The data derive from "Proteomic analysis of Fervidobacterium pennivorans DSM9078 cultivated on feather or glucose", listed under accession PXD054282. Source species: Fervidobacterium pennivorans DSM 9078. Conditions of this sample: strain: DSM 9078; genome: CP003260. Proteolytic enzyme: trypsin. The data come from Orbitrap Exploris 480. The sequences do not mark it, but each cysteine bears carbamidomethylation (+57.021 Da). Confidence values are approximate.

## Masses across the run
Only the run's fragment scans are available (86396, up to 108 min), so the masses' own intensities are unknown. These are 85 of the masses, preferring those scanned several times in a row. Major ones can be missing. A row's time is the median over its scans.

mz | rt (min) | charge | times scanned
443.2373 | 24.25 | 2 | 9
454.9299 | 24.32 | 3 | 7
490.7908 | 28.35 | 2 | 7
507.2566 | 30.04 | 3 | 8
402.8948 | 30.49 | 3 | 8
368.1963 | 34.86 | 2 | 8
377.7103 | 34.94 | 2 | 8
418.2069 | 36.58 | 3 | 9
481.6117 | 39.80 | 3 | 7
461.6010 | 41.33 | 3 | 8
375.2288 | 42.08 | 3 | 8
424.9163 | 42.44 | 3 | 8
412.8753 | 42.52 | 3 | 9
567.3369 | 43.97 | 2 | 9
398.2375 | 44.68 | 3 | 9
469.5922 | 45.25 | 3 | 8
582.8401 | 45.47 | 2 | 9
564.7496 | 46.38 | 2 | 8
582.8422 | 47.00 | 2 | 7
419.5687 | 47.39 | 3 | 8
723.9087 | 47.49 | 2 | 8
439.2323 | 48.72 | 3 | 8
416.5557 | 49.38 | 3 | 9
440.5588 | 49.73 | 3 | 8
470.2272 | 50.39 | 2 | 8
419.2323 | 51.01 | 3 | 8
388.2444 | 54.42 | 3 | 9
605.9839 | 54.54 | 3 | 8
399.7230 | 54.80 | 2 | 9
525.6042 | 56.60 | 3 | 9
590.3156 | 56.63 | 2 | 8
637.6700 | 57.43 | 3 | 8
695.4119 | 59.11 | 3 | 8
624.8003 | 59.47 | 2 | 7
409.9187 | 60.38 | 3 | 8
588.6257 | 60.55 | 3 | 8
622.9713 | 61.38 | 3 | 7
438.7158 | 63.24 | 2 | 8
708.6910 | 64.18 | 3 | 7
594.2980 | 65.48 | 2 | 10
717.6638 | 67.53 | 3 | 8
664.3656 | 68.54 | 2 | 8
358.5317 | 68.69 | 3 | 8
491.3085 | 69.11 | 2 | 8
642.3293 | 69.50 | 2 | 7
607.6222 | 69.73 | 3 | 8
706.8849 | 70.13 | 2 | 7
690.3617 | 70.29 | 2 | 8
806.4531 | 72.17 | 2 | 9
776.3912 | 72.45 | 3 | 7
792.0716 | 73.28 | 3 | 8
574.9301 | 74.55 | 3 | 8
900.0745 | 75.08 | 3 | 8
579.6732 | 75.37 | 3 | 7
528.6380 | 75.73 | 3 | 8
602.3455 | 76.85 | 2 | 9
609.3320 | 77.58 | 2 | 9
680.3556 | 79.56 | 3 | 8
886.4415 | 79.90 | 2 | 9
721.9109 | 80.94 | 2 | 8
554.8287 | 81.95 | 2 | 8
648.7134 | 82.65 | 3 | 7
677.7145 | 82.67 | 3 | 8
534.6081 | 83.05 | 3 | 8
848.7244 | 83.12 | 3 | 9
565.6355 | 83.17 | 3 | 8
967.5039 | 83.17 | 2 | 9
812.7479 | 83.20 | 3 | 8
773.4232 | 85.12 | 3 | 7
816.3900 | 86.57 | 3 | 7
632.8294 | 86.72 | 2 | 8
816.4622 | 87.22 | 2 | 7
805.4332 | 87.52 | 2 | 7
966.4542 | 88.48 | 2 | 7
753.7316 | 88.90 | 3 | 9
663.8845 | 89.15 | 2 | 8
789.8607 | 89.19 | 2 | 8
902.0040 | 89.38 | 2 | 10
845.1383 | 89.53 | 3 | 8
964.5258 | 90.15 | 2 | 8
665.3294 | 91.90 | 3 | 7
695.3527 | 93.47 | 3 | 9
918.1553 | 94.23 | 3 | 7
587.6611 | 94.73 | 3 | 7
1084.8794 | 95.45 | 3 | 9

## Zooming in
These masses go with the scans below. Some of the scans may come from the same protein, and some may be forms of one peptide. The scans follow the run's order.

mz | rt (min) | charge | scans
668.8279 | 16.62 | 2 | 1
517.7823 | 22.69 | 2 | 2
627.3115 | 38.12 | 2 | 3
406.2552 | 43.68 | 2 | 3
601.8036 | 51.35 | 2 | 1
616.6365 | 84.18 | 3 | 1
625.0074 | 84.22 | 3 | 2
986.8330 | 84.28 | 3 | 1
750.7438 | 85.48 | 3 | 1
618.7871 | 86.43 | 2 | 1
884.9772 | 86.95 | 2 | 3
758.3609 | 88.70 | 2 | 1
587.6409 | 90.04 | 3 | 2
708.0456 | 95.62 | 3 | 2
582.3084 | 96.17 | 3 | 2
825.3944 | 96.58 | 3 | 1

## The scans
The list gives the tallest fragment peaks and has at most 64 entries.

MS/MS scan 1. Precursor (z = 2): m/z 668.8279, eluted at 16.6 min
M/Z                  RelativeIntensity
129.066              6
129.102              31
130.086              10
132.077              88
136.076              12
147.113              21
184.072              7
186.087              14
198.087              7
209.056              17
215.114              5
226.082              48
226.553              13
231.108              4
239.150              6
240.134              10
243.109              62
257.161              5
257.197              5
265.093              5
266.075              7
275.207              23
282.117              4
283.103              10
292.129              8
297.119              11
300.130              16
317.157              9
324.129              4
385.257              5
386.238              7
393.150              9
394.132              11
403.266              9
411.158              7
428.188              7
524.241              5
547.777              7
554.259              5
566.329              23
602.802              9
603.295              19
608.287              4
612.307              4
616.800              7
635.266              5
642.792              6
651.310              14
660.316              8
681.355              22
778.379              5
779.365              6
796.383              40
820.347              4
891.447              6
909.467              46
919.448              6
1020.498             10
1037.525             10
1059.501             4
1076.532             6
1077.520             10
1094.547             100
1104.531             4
What it could be:
  NQGQLDDYQKK | near certain, 99%
Peak identities:
1094.547 → y9
243.109 → b2
226.082 → b2-17
909.467 → y7
796.383 → y6
129.102 → y1-18
275.207 → y2
566.329 → y4
681.355 → y5
147.113 → y1
603.295 → y10-17^2
300.130 → b3
186.087 → internal-QG
136.076 → immonium Y
1037.525 → y8
1020.498 → y8-17
130.086 → y1-17
1077.520 → y9-17
283.103 → b3-17
403.266 → y3
602.802 → y10-18^2
660.316 → precursor-17^2
292.129 → internal-YQ
428.188 → b4
547.777 → y9^2
386.238 → y3-17
411.158 → b4-17
1076.532 → y9-18
215.114 → a2
257.161 → internal-QK
257.197 → y2-18
778.379 → y6-18
385.257 → y3-18
524.241 → b5-17
282.117 → b3-18

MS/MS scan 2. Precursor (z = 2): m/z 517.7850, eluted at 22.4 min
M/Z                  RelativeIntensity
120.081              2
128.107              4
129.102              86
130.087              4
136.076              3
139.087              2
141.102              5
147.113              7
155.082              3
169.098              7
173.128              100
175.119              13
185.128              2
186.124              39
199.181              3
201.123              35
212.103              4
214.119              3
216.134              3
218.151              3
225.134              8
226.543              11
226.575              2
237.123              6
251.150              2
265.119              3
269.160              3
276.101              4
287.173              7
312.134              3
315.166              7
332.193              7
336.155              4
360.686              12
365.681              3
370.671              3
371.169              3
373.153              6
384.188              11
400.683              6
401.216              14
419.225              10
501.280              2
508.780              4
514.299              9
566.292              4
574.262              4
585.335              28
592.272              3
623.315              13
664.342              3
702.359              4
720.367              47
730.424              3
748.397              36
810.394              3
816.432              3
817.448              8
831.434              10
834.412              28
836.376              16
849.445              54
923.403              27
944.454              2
What it could be:
  GKTYALPER | near certain, 99%
Peak identities:
849.445 → y7
186.124 → b2
748.397 → y6
585.335 → y5
401.216 → y3
175.119 → y1
384.188 → y3-17
831.434 → y7-18
514.299 → y4
169.098 → b2-17
287.173 → b3
508.780 → precursor-18^2
336.155 → internal-TYA
269.160 → b3-18
136.076 → immonium Y

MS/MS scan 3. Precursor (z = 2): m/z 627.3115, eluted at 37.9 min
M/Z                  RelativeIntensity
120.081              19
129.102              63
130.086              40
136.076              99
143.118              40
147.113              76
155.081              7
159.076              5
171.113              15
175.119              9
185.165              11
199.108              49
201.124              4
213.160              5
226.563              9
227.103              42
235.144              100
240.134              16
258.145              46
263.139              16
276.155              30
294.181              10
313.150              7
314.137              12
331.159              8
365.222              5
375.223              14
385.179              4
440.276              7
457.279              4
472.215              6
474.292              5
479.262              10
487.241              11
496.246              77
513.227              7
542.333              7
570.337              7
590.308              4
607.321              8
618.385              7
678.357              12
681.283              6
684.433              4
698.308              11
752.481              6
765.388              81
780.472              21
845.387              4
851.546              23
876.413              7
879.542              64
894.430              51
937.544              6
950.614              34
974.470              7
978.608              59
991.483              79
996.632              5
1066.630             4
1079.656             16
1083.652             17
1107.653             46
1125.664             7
What it could be:
  YVPESAQNAFK | near certain, 99%
Peak identities:
235.144 → a2
136.076 → immonium Y
765.388 → y7
991.483 → y9
496.246 → y9^2
147.113 → y1
129.102 → y1-18
894.430 → y8
199.108 → internal-PE-28
227.103 → internal-PE
130.086 → y1-17
120.081 → immonium F
263.139 → b2
314.137 → internal-PES
678.357 → y6
487.241 → y9-18^2
294.181 → y2
479.262 → y4
607.321 → y5
513.227 → internal-PESAQ
876.413 → y8-18
365.222 → y3
159.076 → internal-SA

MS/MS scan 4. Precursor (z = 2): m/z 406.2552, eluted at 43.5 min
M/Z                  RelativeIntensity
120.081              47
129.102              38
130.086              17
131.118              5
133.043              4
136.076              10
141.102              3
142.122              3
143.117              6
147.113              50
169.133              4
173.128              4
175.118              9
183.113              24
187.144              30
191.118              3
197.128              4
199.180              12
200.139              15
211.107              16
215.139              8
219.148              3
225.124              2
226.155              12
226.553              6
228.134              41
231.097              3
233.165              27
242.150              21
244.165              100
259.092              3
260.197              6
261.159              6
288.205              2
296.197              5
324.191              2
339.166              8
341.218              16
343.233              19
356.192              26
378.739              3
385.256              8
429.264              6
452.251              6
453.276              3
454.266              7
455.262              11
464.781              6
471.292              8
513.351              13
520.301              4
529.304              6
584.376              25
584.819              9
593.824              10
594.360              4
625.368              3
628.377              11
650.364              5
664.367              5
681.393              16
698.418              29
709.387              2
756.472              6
What it could be:
  LNLQVPK | near certain, 99%
Peak identities:
244.165 → y2
147.113 → y1
228.134 → b2
129.102 → y1-18
698.418 → y6
356.192 → internal-NLQ
584.376 → y5
242.150 → internal-LQ
343.233 → y3
130.086 → y1-17
681.393 → y6-17
211.107 → b2-17
341.218 → b3
200.139 → a2
226.155 → y2-18
455.262 → internal-NLQV
471.292 → y4
454.266 → y4-17
452.251 → b4-17
197.128 → internal-VP
169.133 → internal-VP-28
324.191 → b3-17

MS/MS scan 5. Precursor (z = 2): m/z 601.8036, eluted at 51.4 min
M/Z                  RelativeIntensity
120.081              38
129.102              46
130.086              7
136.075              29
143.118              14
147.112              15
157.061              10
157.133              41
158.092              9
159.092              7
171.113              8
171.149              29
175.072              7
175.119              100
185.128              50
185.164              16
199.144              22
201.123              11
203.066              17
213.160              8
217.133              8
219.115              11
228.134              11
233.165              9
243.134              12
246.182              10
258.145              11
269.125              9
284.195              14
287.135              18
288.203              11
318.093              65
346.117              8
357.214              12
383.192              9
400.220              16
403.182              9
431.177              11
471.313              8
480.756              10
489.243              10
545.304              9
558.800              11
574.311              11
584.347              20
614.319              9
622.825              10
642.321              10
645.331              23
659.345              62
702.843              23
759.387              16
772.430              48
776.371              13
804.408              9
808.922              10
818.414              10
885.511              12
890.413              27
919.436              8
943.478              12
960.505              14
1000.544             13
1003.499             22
What it could be:
  SDDLINQELR | near certain, 99%
Peak identities:
175.119 → y1
318.093 → b3
659.345 → y5
772.430 → y6
203.066 → b2
400.220 → y3-17
1000.544 → y8
885.511 → y7
431.177 → b4
288.203 → y2
642.321 → y5-17
403.182 → a4
545.304 → y4
158.092 → y1-17
175.072 → a2

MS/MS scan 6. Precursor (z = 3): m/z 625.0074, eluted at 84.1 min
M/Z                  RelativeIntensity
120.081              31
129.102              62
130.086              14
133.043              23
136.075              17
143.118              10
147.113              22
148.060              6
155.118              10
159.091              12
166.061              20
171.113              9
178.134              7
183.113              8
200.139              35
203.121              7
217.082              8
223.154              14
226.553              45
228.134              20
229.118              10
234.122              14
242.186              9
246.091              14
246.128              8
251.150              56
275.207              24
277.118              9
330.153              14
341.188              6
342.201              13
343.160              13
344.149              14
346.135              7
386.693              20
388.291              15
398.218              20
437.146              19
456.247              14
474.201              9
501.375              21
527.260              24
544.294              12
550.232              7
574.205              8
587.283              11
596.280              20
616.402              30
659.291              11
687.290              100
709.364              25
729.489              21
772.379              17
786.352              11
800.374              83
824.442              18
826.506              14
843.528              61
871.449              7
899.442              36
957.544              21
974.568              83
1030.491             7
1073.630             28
What it could be:
  LHFECIVMNLDLLKK | near certain, 99%
Peak identities:
687.290 → b5
974.568 → y8
800.374 → b6
129.102 → y1-18
843.528 → y7
251.150 → b2
899.442 → b7
200.139 → internal-NL-28
120.081 → immonium F
616.402 → y5
1073.630 → y9
275.207 → y2
527.260 → b4
133.043 → immonium C(cam)
147.113 → y1
729.489 → y6
957.544 → y8-17
501.375 → y4
228.134 → internal-NL
398.218 → b3
437.146 → internal-FEC
772.379 → a6
388.291 → y3
456.247 → internal-NLDL
246.091 → internal-MN
130.086 → y1-17
223.154 → a2
826.506 → y7-17
344.149 → b5^2
342.201 → internal-LDL
343.160 → internal-NLD
229.118 → internal-LD
474.201 → internal-MNLD
277.118 → internal-FE
242.186 → internal-LK
574.205 → internal-HFEC
871.449 → a7
1030.491 → b8
550.232 → internal-FECI

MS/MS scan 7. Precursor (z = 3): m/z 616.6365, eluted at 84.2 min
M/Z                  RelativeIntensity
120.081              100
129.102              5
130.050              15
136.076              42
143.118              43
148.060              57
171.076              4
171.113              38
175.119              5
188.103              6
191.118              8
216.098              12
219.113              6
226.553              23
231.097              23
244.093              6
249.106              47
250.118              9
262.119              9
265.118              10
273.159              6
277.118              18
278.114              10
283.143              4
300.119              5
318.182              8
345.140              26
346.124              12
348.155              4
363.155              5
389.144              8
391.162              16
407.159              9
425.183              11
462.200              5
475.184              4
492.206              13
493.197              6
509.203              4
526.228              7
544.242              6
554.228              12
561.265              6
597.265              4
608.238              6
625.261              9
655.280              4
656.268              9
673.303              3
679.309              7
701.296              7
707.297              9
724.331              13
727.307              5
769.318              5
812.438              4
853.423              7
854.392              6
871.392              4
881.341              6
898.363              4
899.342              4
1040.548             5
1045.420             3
What it could be:
  YEEWTVDLFKQYAR | very likely, 90%
Peak identities:
120.081 → immonium F
136.076 → immonium Y
265.118 → a2
608.238 → b4
175.119 → y1
1040.548 → y8
812.438 → y6

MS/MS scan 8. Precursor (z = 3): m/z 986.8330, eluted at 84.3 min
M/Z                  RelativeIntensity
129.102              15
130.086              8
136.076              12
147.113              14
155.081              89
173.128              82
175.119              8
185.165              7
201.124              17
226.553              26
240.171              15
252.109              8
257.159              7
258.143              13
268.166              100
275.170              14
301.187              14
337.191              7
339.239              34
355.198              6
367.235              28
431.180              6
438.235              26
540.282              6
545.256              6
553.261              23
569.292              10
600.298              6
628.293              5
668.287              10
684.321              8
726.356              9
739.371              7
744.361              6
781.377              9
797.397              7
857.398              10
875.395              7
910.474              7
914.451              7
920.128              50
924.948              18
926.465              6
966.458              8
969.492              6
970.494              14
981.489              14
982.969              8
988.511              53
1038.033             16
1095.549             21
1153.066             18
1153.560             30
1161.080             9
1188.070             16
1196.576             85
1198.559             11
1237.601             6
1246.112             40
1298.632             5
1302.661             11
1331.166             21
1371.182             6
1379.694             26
What it could be:
  SIPGLVSDDLINQELRNQGQLDDYQK | near certain, 99%
Peak identities:
268.166 → internal-IPG
155.081 → internal-PG
1196.576 → y20^2
173.128 → a2
988.511 → b18-17^2
920.128 → y24^3
1246.112 → y21^2
1153.560 → y19^2 13C
367.235 → internal-PGLV
438.235 → y3
1379.694 → y24^2
553.261 → y4
1095.549 → y18^2
1331.166 → y23^2
1153.066 → y19^2
924.948 → y15^2
201.124 → b2
1038.033 → y17^2
1188.070 → y20-17^2
129.102 → y1-18
147.113 → y1
981.489 → y16^2
275.170 → y2
258.143 → y2-17
136.076 → immonium Y
1302.661 → y22^2
668.287 → y5
569.292 → internal-PGLVSD
781.377 → y6
966.458 → y8
130.086 → y1-17
739.371 → y12^2
337.191 → b4-18
257.159 → y2-18
431.180 → internal-SDDL
355.198 → b4
1371.182 → y24-17^2
1237.601 → y21-17^2

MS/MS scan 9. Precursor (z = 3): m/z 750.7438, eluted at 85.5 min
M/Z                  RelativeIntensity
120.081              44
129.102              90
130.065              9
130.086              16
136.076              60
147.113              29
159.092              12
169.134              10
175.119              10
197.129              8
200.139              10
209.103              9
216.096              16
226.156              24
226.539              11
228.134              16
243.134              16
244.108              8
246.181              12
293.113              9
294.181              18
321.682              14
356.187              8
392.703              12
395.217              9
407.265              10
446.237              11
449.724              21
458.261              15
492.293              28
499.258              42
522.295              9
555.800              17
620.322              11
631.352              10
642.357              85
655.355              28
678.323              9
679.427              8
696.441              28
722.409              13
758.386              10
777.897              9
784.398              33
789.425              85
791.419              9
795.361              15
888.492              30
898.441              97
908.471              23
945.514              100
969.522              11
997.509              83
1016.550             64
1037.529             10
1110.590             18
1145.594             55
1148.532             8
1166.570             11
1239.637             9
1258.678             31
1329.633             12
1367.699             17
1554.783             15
What it could be:
  KLNLQVPKYEEWTVDLFK | near certain, 99%
Peak identities:
129.102 → y1-18
136.076 → immonium Y
120.081 → immonium F
147.113 → y1
696.441 → b6
226.156 → b4-18^2
294.181 → y2
130.086 → y1-17
1554.783 → y12
722.409 → y6
159.092 → immonium W
1329.633 → y10
446.237 → y7-17^2
1166.570 → y9
407.265 → y3
1037.529 → y8
777.897 → y12^2
522.295 → y4

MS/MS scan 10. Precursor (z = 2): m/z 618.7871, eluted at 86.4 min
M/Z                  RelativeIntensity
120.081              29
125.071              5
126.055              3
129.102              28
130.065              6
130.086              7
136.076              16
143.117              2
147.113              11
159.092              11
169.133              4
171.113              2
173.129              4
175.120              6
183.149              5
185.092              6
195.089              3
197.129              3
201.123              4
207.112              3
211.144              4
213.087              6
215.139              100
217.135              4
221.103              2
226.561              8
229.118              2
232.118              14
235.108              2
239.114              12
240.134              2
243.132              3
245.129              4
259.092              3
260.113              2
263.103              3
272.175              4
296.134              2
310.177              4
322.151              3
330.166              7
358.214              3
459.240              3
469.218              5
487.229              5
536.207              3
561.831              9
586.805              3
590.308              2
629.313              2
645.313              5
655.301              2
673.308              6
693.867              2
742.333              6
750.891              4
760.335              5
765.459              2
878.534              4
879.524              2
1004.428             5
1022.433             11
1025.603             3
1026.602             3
What it could be:
  HTTFWSFDPV | near certain, 99%
Peak identities:
215.139 → y2
120.081 → immonium F
239.114 → b2
1022.433 → b8
159.092 → immonium W
330.166 → y3
213.087 → internal-DP
185.092 → internal-DP-28
673.308 → b5
742.333 → b6-18
487.229 → b4
469.218 → b4-18
1004.428 → b8-18
760.335 → b6
645.313 → a5
322.151 → b3-18
197.129 → y2-18
263.103 → internal-FD
207.112 → internal-SF-28
221.103 → b2-18
235.108 → internal-SF
655.301 → b5-18

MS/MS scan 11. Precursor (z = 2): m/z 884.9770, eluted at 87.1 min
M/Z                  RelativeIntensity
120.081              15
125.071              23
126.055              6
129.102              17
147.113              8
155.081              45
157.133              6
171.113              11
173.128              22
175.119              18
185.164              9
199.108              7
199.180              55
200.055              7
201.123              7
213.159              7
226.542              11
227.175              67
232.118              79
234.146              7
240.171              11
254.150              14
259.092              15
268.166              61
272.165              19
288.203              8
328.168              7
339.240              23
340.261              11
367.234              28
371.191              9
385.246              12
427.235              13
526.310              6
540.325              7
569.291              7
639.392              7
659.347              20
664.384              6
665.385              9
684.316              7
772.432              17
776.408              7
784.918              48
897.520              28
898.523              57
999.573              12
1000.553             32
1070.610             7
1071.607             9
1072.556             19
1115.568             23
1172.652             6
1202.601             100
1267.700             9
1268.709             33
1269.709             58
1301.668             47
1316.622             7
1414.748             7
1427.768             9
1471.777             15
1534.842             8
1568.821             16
Relative to scan 5, the neutral mass is about 566.35 Da heavier. Recurring here: scan 5's y1, y2, y5 and y6.
What it could be:
  SIPGLVSDDLINQELR | near certain, 99%
Peak identities:
1202.601 → y10
268.166 → internal-IPG
784.918 → y14^2
1301.668 → y11
367.234 → internal-PGLV
1115.568 → y9
173.128 → a2
659.347 → y5
175.119 → y1
772.432 → y6
1568.821 → y14
1471.777 → y13
371.191 → internal-QEL
288.203 → y2
569.291 → internal-PGLVSD
201.123 → b2
1414.748 → y12
776.408 → y14-17^2

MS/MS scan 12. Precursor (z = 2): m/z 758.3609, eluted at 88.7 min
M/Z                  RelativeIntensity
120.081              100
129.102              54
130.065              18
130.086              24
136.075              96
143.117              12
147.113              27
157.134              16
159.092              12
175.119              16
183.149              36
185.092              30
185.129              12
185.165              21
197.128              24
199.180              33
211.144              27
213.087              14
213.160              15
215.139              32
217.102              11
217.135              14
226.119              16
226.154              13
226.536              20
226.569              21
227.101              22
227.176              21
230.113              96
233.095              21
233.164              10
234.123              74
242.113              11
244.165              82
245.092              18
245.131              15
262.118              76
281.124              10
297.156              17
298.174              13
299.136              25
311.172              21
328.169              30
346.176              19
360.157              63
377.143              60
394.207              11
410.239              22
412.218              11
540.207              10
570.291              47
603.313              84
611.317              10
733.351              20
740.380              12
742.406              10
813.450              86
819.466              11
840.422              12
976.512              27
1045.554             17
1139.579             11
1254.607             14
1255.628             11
What it could be:
  NFDYYPLPFDPK | near certain, 99%
Peak identities:
120.081 → immonium F
136.075 → immonium Y
813.450 → y7
603.313 → y5
244.165 → y2
262.118 → b2
234.123 → a2
360.157 → internal-PFD
377.143 → b3
129.102 → y1-18
570.291 → y9^2
183.149 → internal-PL-28
185.092 → internal-DP-28
211.144 → internal-PL
976.512 → y8
147.113 → y1
130.086 → y1-17
245.092 → b2-17
1254.607 → y10
213.087 → internal-DP
226.154 → y2-18
1139.579 → y9
540.207 → b4

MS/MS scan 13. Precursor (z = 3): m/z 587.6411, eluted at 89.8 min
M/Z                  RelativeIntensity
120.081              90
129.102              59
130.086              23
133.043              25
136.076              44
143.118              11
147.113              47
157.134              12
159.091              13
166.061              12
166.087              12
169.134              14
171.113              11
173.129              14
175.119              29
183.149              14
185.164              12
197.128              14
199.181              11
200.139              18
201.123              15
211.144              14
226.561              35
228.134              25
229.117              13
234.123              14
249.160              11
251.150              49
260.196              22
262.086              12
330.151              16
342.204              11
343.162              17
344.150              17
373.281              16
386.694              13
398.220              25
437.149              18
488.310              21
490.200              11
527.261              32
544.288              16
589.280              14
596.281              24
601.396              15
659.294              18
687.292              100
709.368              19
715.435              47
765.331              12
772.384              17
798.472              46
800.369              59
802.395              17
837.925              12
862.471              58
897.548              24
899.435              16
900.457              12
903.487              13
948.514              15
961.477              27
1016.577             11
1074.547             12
Against scan 6, the neutral mass is about 112.10 Da lighter. Recurring here: that scan's b2, b3, b4, b5, b5^2, b6 and y1. Shifted by that mass: scan 6's y8 to 862.471 (y7 here).
What it could be:
  LHFECIVM(+15.99)NLDLLK | near certain, 99%
Peak identities:
687.292 → b5
120.081 → immonium F
129.102 → y1-18
800.369 → b6
862.471 → y7
251.150 → b2
147.113 → y1
715.435 → y6
798.472 → y7-64
527.261 → b4
398.220 → b3
133.043 → immonium C(cam)
228.134 → internal-NL
130.086 → y1-17
260.196 → y2
488.310 → y4
437.149 → internal-FEC
659.294 → a5
200.139 → internal-NL-28
344.150 → b5^2
343.162 → internal-NLD
772.384 → a6
373.281 → y3
201.123 → internal-LD-28
601.396 → y5
229.117 → internal-LD
262.086 → internal-M(+15.99)N
490.200 → internal-M(+15.99)NLD
342.204 → internal-LDL

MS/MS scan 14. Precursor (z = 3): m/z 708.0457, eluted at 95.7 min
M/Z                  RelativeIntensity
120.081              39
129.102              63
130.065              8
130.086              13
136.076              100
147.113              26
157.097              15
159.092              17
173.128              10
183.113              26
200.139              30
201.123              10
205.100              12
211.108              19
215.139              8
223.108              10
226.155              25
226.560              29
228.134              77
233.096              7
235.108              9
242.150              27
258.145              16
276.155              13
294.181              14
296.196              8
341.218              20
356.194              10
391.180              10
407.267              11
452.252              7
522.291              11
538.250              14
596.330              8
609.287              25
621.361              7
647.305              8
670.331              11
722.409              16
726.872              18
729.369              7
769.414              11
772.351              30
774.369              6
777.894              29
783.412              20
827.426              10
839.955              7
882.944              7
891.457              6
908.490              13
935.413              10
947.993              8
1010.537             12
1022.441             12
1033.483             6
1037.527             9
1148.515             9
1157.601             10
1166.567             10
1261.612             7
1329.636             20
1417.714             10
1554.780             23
Relative to scan 9, this peptide measures about 128.09 Da lighter. Shared peaks include that scan's y3, y4, y6, y8, y9, y10, y12 and y12^2.
What it could be:
  LNLQVPKYEEWTVDLFK | near certain, 99%
Peak identities:
136.076 → immonium Y
228.134 → b2
129.102 → y1-18
120.081 → immonium F
200.139 → a2
777.894 → y12^2
242.150 → internal-LQ
183.113 → internal-TV-18
147.113 → y1
226.155 → internal-PK
1554.780 → y12
1329.636 → y10
341.218 → b3
211.108 → b2-17
159.092 → immonium W
722.409 → y6
294.181 → y2
908.490 → y7
130.086 → y1-17
522.291 → y4
407.267 → y3
201.123 → internal-TV
827.426 → y13^2
1166.567 → y9
356.194 → internal-NLQ
173.128 → internal-TV-28
1037.527 → y8
647.305 → internal-PKYEE
947.993 → y15^2
621.361 → y5
729.369 → y11^2
452.252 → b4-17
882.944 → y14-17^2
891.457 → y14^2

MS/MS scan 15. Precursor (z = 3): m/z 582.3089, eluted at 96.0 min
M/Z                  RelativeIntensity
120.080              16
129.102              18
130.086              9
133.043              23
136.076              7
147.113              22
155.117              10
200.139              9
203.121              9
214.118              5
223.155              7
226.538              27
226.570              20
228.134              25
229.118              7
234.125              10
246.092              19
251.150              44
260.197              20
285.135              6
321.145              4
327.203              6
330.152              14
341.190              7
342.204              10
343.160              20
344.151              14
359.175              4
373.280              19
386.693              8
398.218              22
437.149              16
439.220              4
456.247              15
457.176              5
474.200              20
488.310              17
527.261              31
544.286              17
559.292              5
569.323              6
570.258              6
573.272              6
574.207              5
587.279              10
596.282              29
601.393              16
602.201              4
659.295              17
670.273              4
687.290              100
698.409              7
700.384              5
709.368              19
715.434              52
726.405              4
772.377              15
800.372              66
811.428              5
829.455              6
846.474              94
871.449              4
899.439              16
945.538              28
Compared with scan 13, this peptide measures about 16.00 Da lighter. The peaks in common include that scan's b5^2, b6, y1, y2, y3, y4, y5 and y6. Shifted by that mass: that scan's y7 to 846.474.
What it could be:
  LHFECIVMNLDLLK | near certain, 99%
Peak identities:
687.290 → b5
846.474 → y7
800.372 → b6
715.434 → y6
251.150 → b2
527.261 → b4
945.538 → y8
228.134 → internal-NL
133.043 → immonium C(cam)
398.218 → b3
147.113 → y1
474.200 → internal-MNLD
260.197 → y2
343.160 → internal-NLD
373.280 → y3
246.092 → internal-MN
129.102 → y1-18
488.310 → y4
659.295 → a5
601.393 → y5
899.439 → b7
120.080 → immonium F
437.149 → internal-FEC
772.377 → a6
456.247 → internal-NLDL
344.151 → b5^2
342.204 → internal-LDL
130.086 → y1-17
200.139 → internal-NL-28
229.118 → internal-LD
698.409 → y6-17
223.155 → a2
829.455 → y7-17
285.135 → internal-HF
574.207 → internal-HFEC
871.449 → a7
359.175 → internal-MNL

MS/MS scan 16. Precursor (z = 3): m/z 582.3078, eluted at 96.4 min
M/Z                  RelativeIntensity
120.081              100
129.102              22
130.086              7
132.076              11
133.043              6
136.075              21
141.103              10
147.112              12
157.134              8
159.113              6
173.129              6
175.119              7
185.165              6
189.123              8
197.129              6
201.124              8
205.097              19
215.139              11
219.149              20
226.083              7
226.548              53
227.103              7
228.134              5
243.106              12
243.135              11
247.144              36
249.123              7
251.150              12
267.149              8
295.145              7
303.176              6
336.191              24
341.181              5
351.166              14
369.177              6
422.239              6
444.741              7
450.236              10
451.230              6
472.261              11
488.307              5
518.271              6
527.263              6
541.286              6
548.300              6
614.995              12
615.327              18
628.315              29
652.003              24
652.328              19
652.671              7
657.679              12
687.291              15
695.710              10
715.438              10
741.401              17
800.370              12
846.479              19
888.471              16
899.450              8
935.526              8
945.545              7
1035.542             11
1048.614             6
Same precursor as scan 15 and at about the same time. The peaks in common include scan 15's b5, b6, b7, y1, y4, y6, y7 and y8.
What it could be:
  LHFECIVMNLDLLK | near certain, 99%
Peak identities:
120.081 → immonium F
129.102 → y1-18
846.479 → y7
687.291 → b5
800.370 → b6
147.112 → y1
251.150 → b2
715.438 → y6
899.450 → b7
130.086 → y1-17
945.545 → y8
527.263 → b4
133.043 → immonium C(cam)
488.307 → y4

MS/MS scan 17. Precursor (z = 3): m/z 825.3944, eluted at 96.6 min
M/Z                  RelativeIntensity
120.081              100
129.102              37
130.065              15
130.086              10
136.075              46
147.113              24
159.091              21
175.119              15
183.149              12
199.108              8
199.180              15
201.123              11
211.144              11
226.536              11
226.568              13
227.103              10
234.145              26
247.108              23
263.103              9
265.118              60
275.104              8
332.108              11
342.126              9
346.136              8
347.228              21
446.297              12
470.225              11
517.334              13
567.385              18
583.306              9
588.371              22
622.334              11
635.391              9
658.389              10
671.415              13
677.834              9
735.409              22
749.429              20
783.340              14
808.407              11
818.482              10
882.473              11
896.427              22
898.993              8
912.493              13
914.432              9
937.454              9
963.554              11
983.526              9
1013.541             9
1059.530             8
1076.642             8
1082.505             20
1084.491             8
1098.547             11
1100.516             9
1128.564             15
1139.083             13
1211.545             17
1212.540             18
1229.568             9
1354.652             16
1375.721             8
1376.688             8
What it could be:
  EYSGINHLWEFDTFM(+15.99)AAVLSK | near certain, 99%
Peak identities:
120.081 → immonium F
265.118 → a2
136.075 → immonium Y
129.102 → y1-18
234.145 → y2
147.113 → y1
588.371 → y6
735.409 → y7
896.427 → b8-18
347.228 → y3
159.091 → immonium W
1082.505 → b9-18
1212.540 → b10-17
1211.545 → b10-18
783.340 → b7-18
517.334 → y5
446.297 → y4
882.473 → y8
201.123 → internal-LS
1098.547 → y10
130.086 → y1-17
818.482 → y8-64
263.103 → internal-FD
1229.568 → b10
914.432 → b8
983.526 → y9
1100.516 → b9
275.104 → b2-18

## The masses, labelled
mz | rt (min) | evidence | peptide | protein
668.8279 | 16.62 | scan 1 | NQGQLDDYQKK | ABC-type sugar transport system, periplasmic component (H9UAP5)
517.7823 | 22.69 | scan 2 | GKTYALPER | ABC-type sugar transport system, periplasmic component (H9UAP5)
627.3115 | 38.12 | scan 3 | YVPESAQNAFK | ABC-type sugar transport system, periplasmic component (H9UAP5)
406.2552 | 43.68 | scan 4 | LNLQVPK | ABC-type sugar transport system, periplasmic component (H9UAP5)
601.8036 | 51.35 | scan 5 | SDDLINQELR | ABC-type sugar transport system, periplasmic component (H9UAP5)
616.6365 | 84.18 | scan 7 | YEEWTVDLFKQYAR | ABC-type sugar transport system, periplasmic component (H9UAP5)
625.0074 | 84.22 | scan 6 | LHFECIVMNLDLLKK | ABC-type sugar transport system, periplasmic component (H9UAP5)
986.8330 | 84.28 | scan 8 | SIPGLVSDDLINQELRNQGQLDDYQK | ABC-type sugar transport system, periplasmic component (H9UAP5)
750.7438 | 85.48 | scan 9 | KLNLQVPKYEEWTVDLFK | ABC-type sugar transport system, periplasmic component (H9UAP5)
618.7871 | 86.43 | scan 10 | HTTFWSFDPV | ABC-type sugar transport system, periplasmic component (H9UAP5)
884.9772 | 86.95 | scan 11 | SIPGLVSDDLINQELR | ABC-type sugar transport system, periplasmic component (H9UAP5)
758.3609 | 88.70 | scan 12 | NFDYYPLPFDPK | ABC-type sugar transport system, periplasmic component (H9UAP5)
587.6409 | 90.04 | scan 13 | LHFECIVM(+15.99)NLDLLK | ABC-type sugar transport system, periplasmic component (H9UAP5)
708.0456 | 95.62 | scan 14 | LNLQVPKYEEWTVDLFK | ABC-type sugar transport system, periplasmic component (H9UAP5)
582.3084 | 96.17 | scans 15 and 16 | LHFECIVMNLDLLK | ABC-type sugar transport system, periplasmic component (H9UAP5)
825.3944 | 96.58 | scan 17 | EYSGINHLWEFDTFM(+15.99)AAVLSK | ABC-type sugar transport system, periplasmic component (H9UAP5)

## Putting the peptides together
- Scans 1, 2, 3, 4, 5, 6, 7, 8, 9, 10, 11, 12, 13, 14, 15, 16 and 17: 15 peptides of ABC-type sugar transport system, periplasmic component (Ferpe_0448, H9UAP5). These scans cover residues 109-119, 122-166, 172-202, 225-251 and 283-294 of its 462 residues.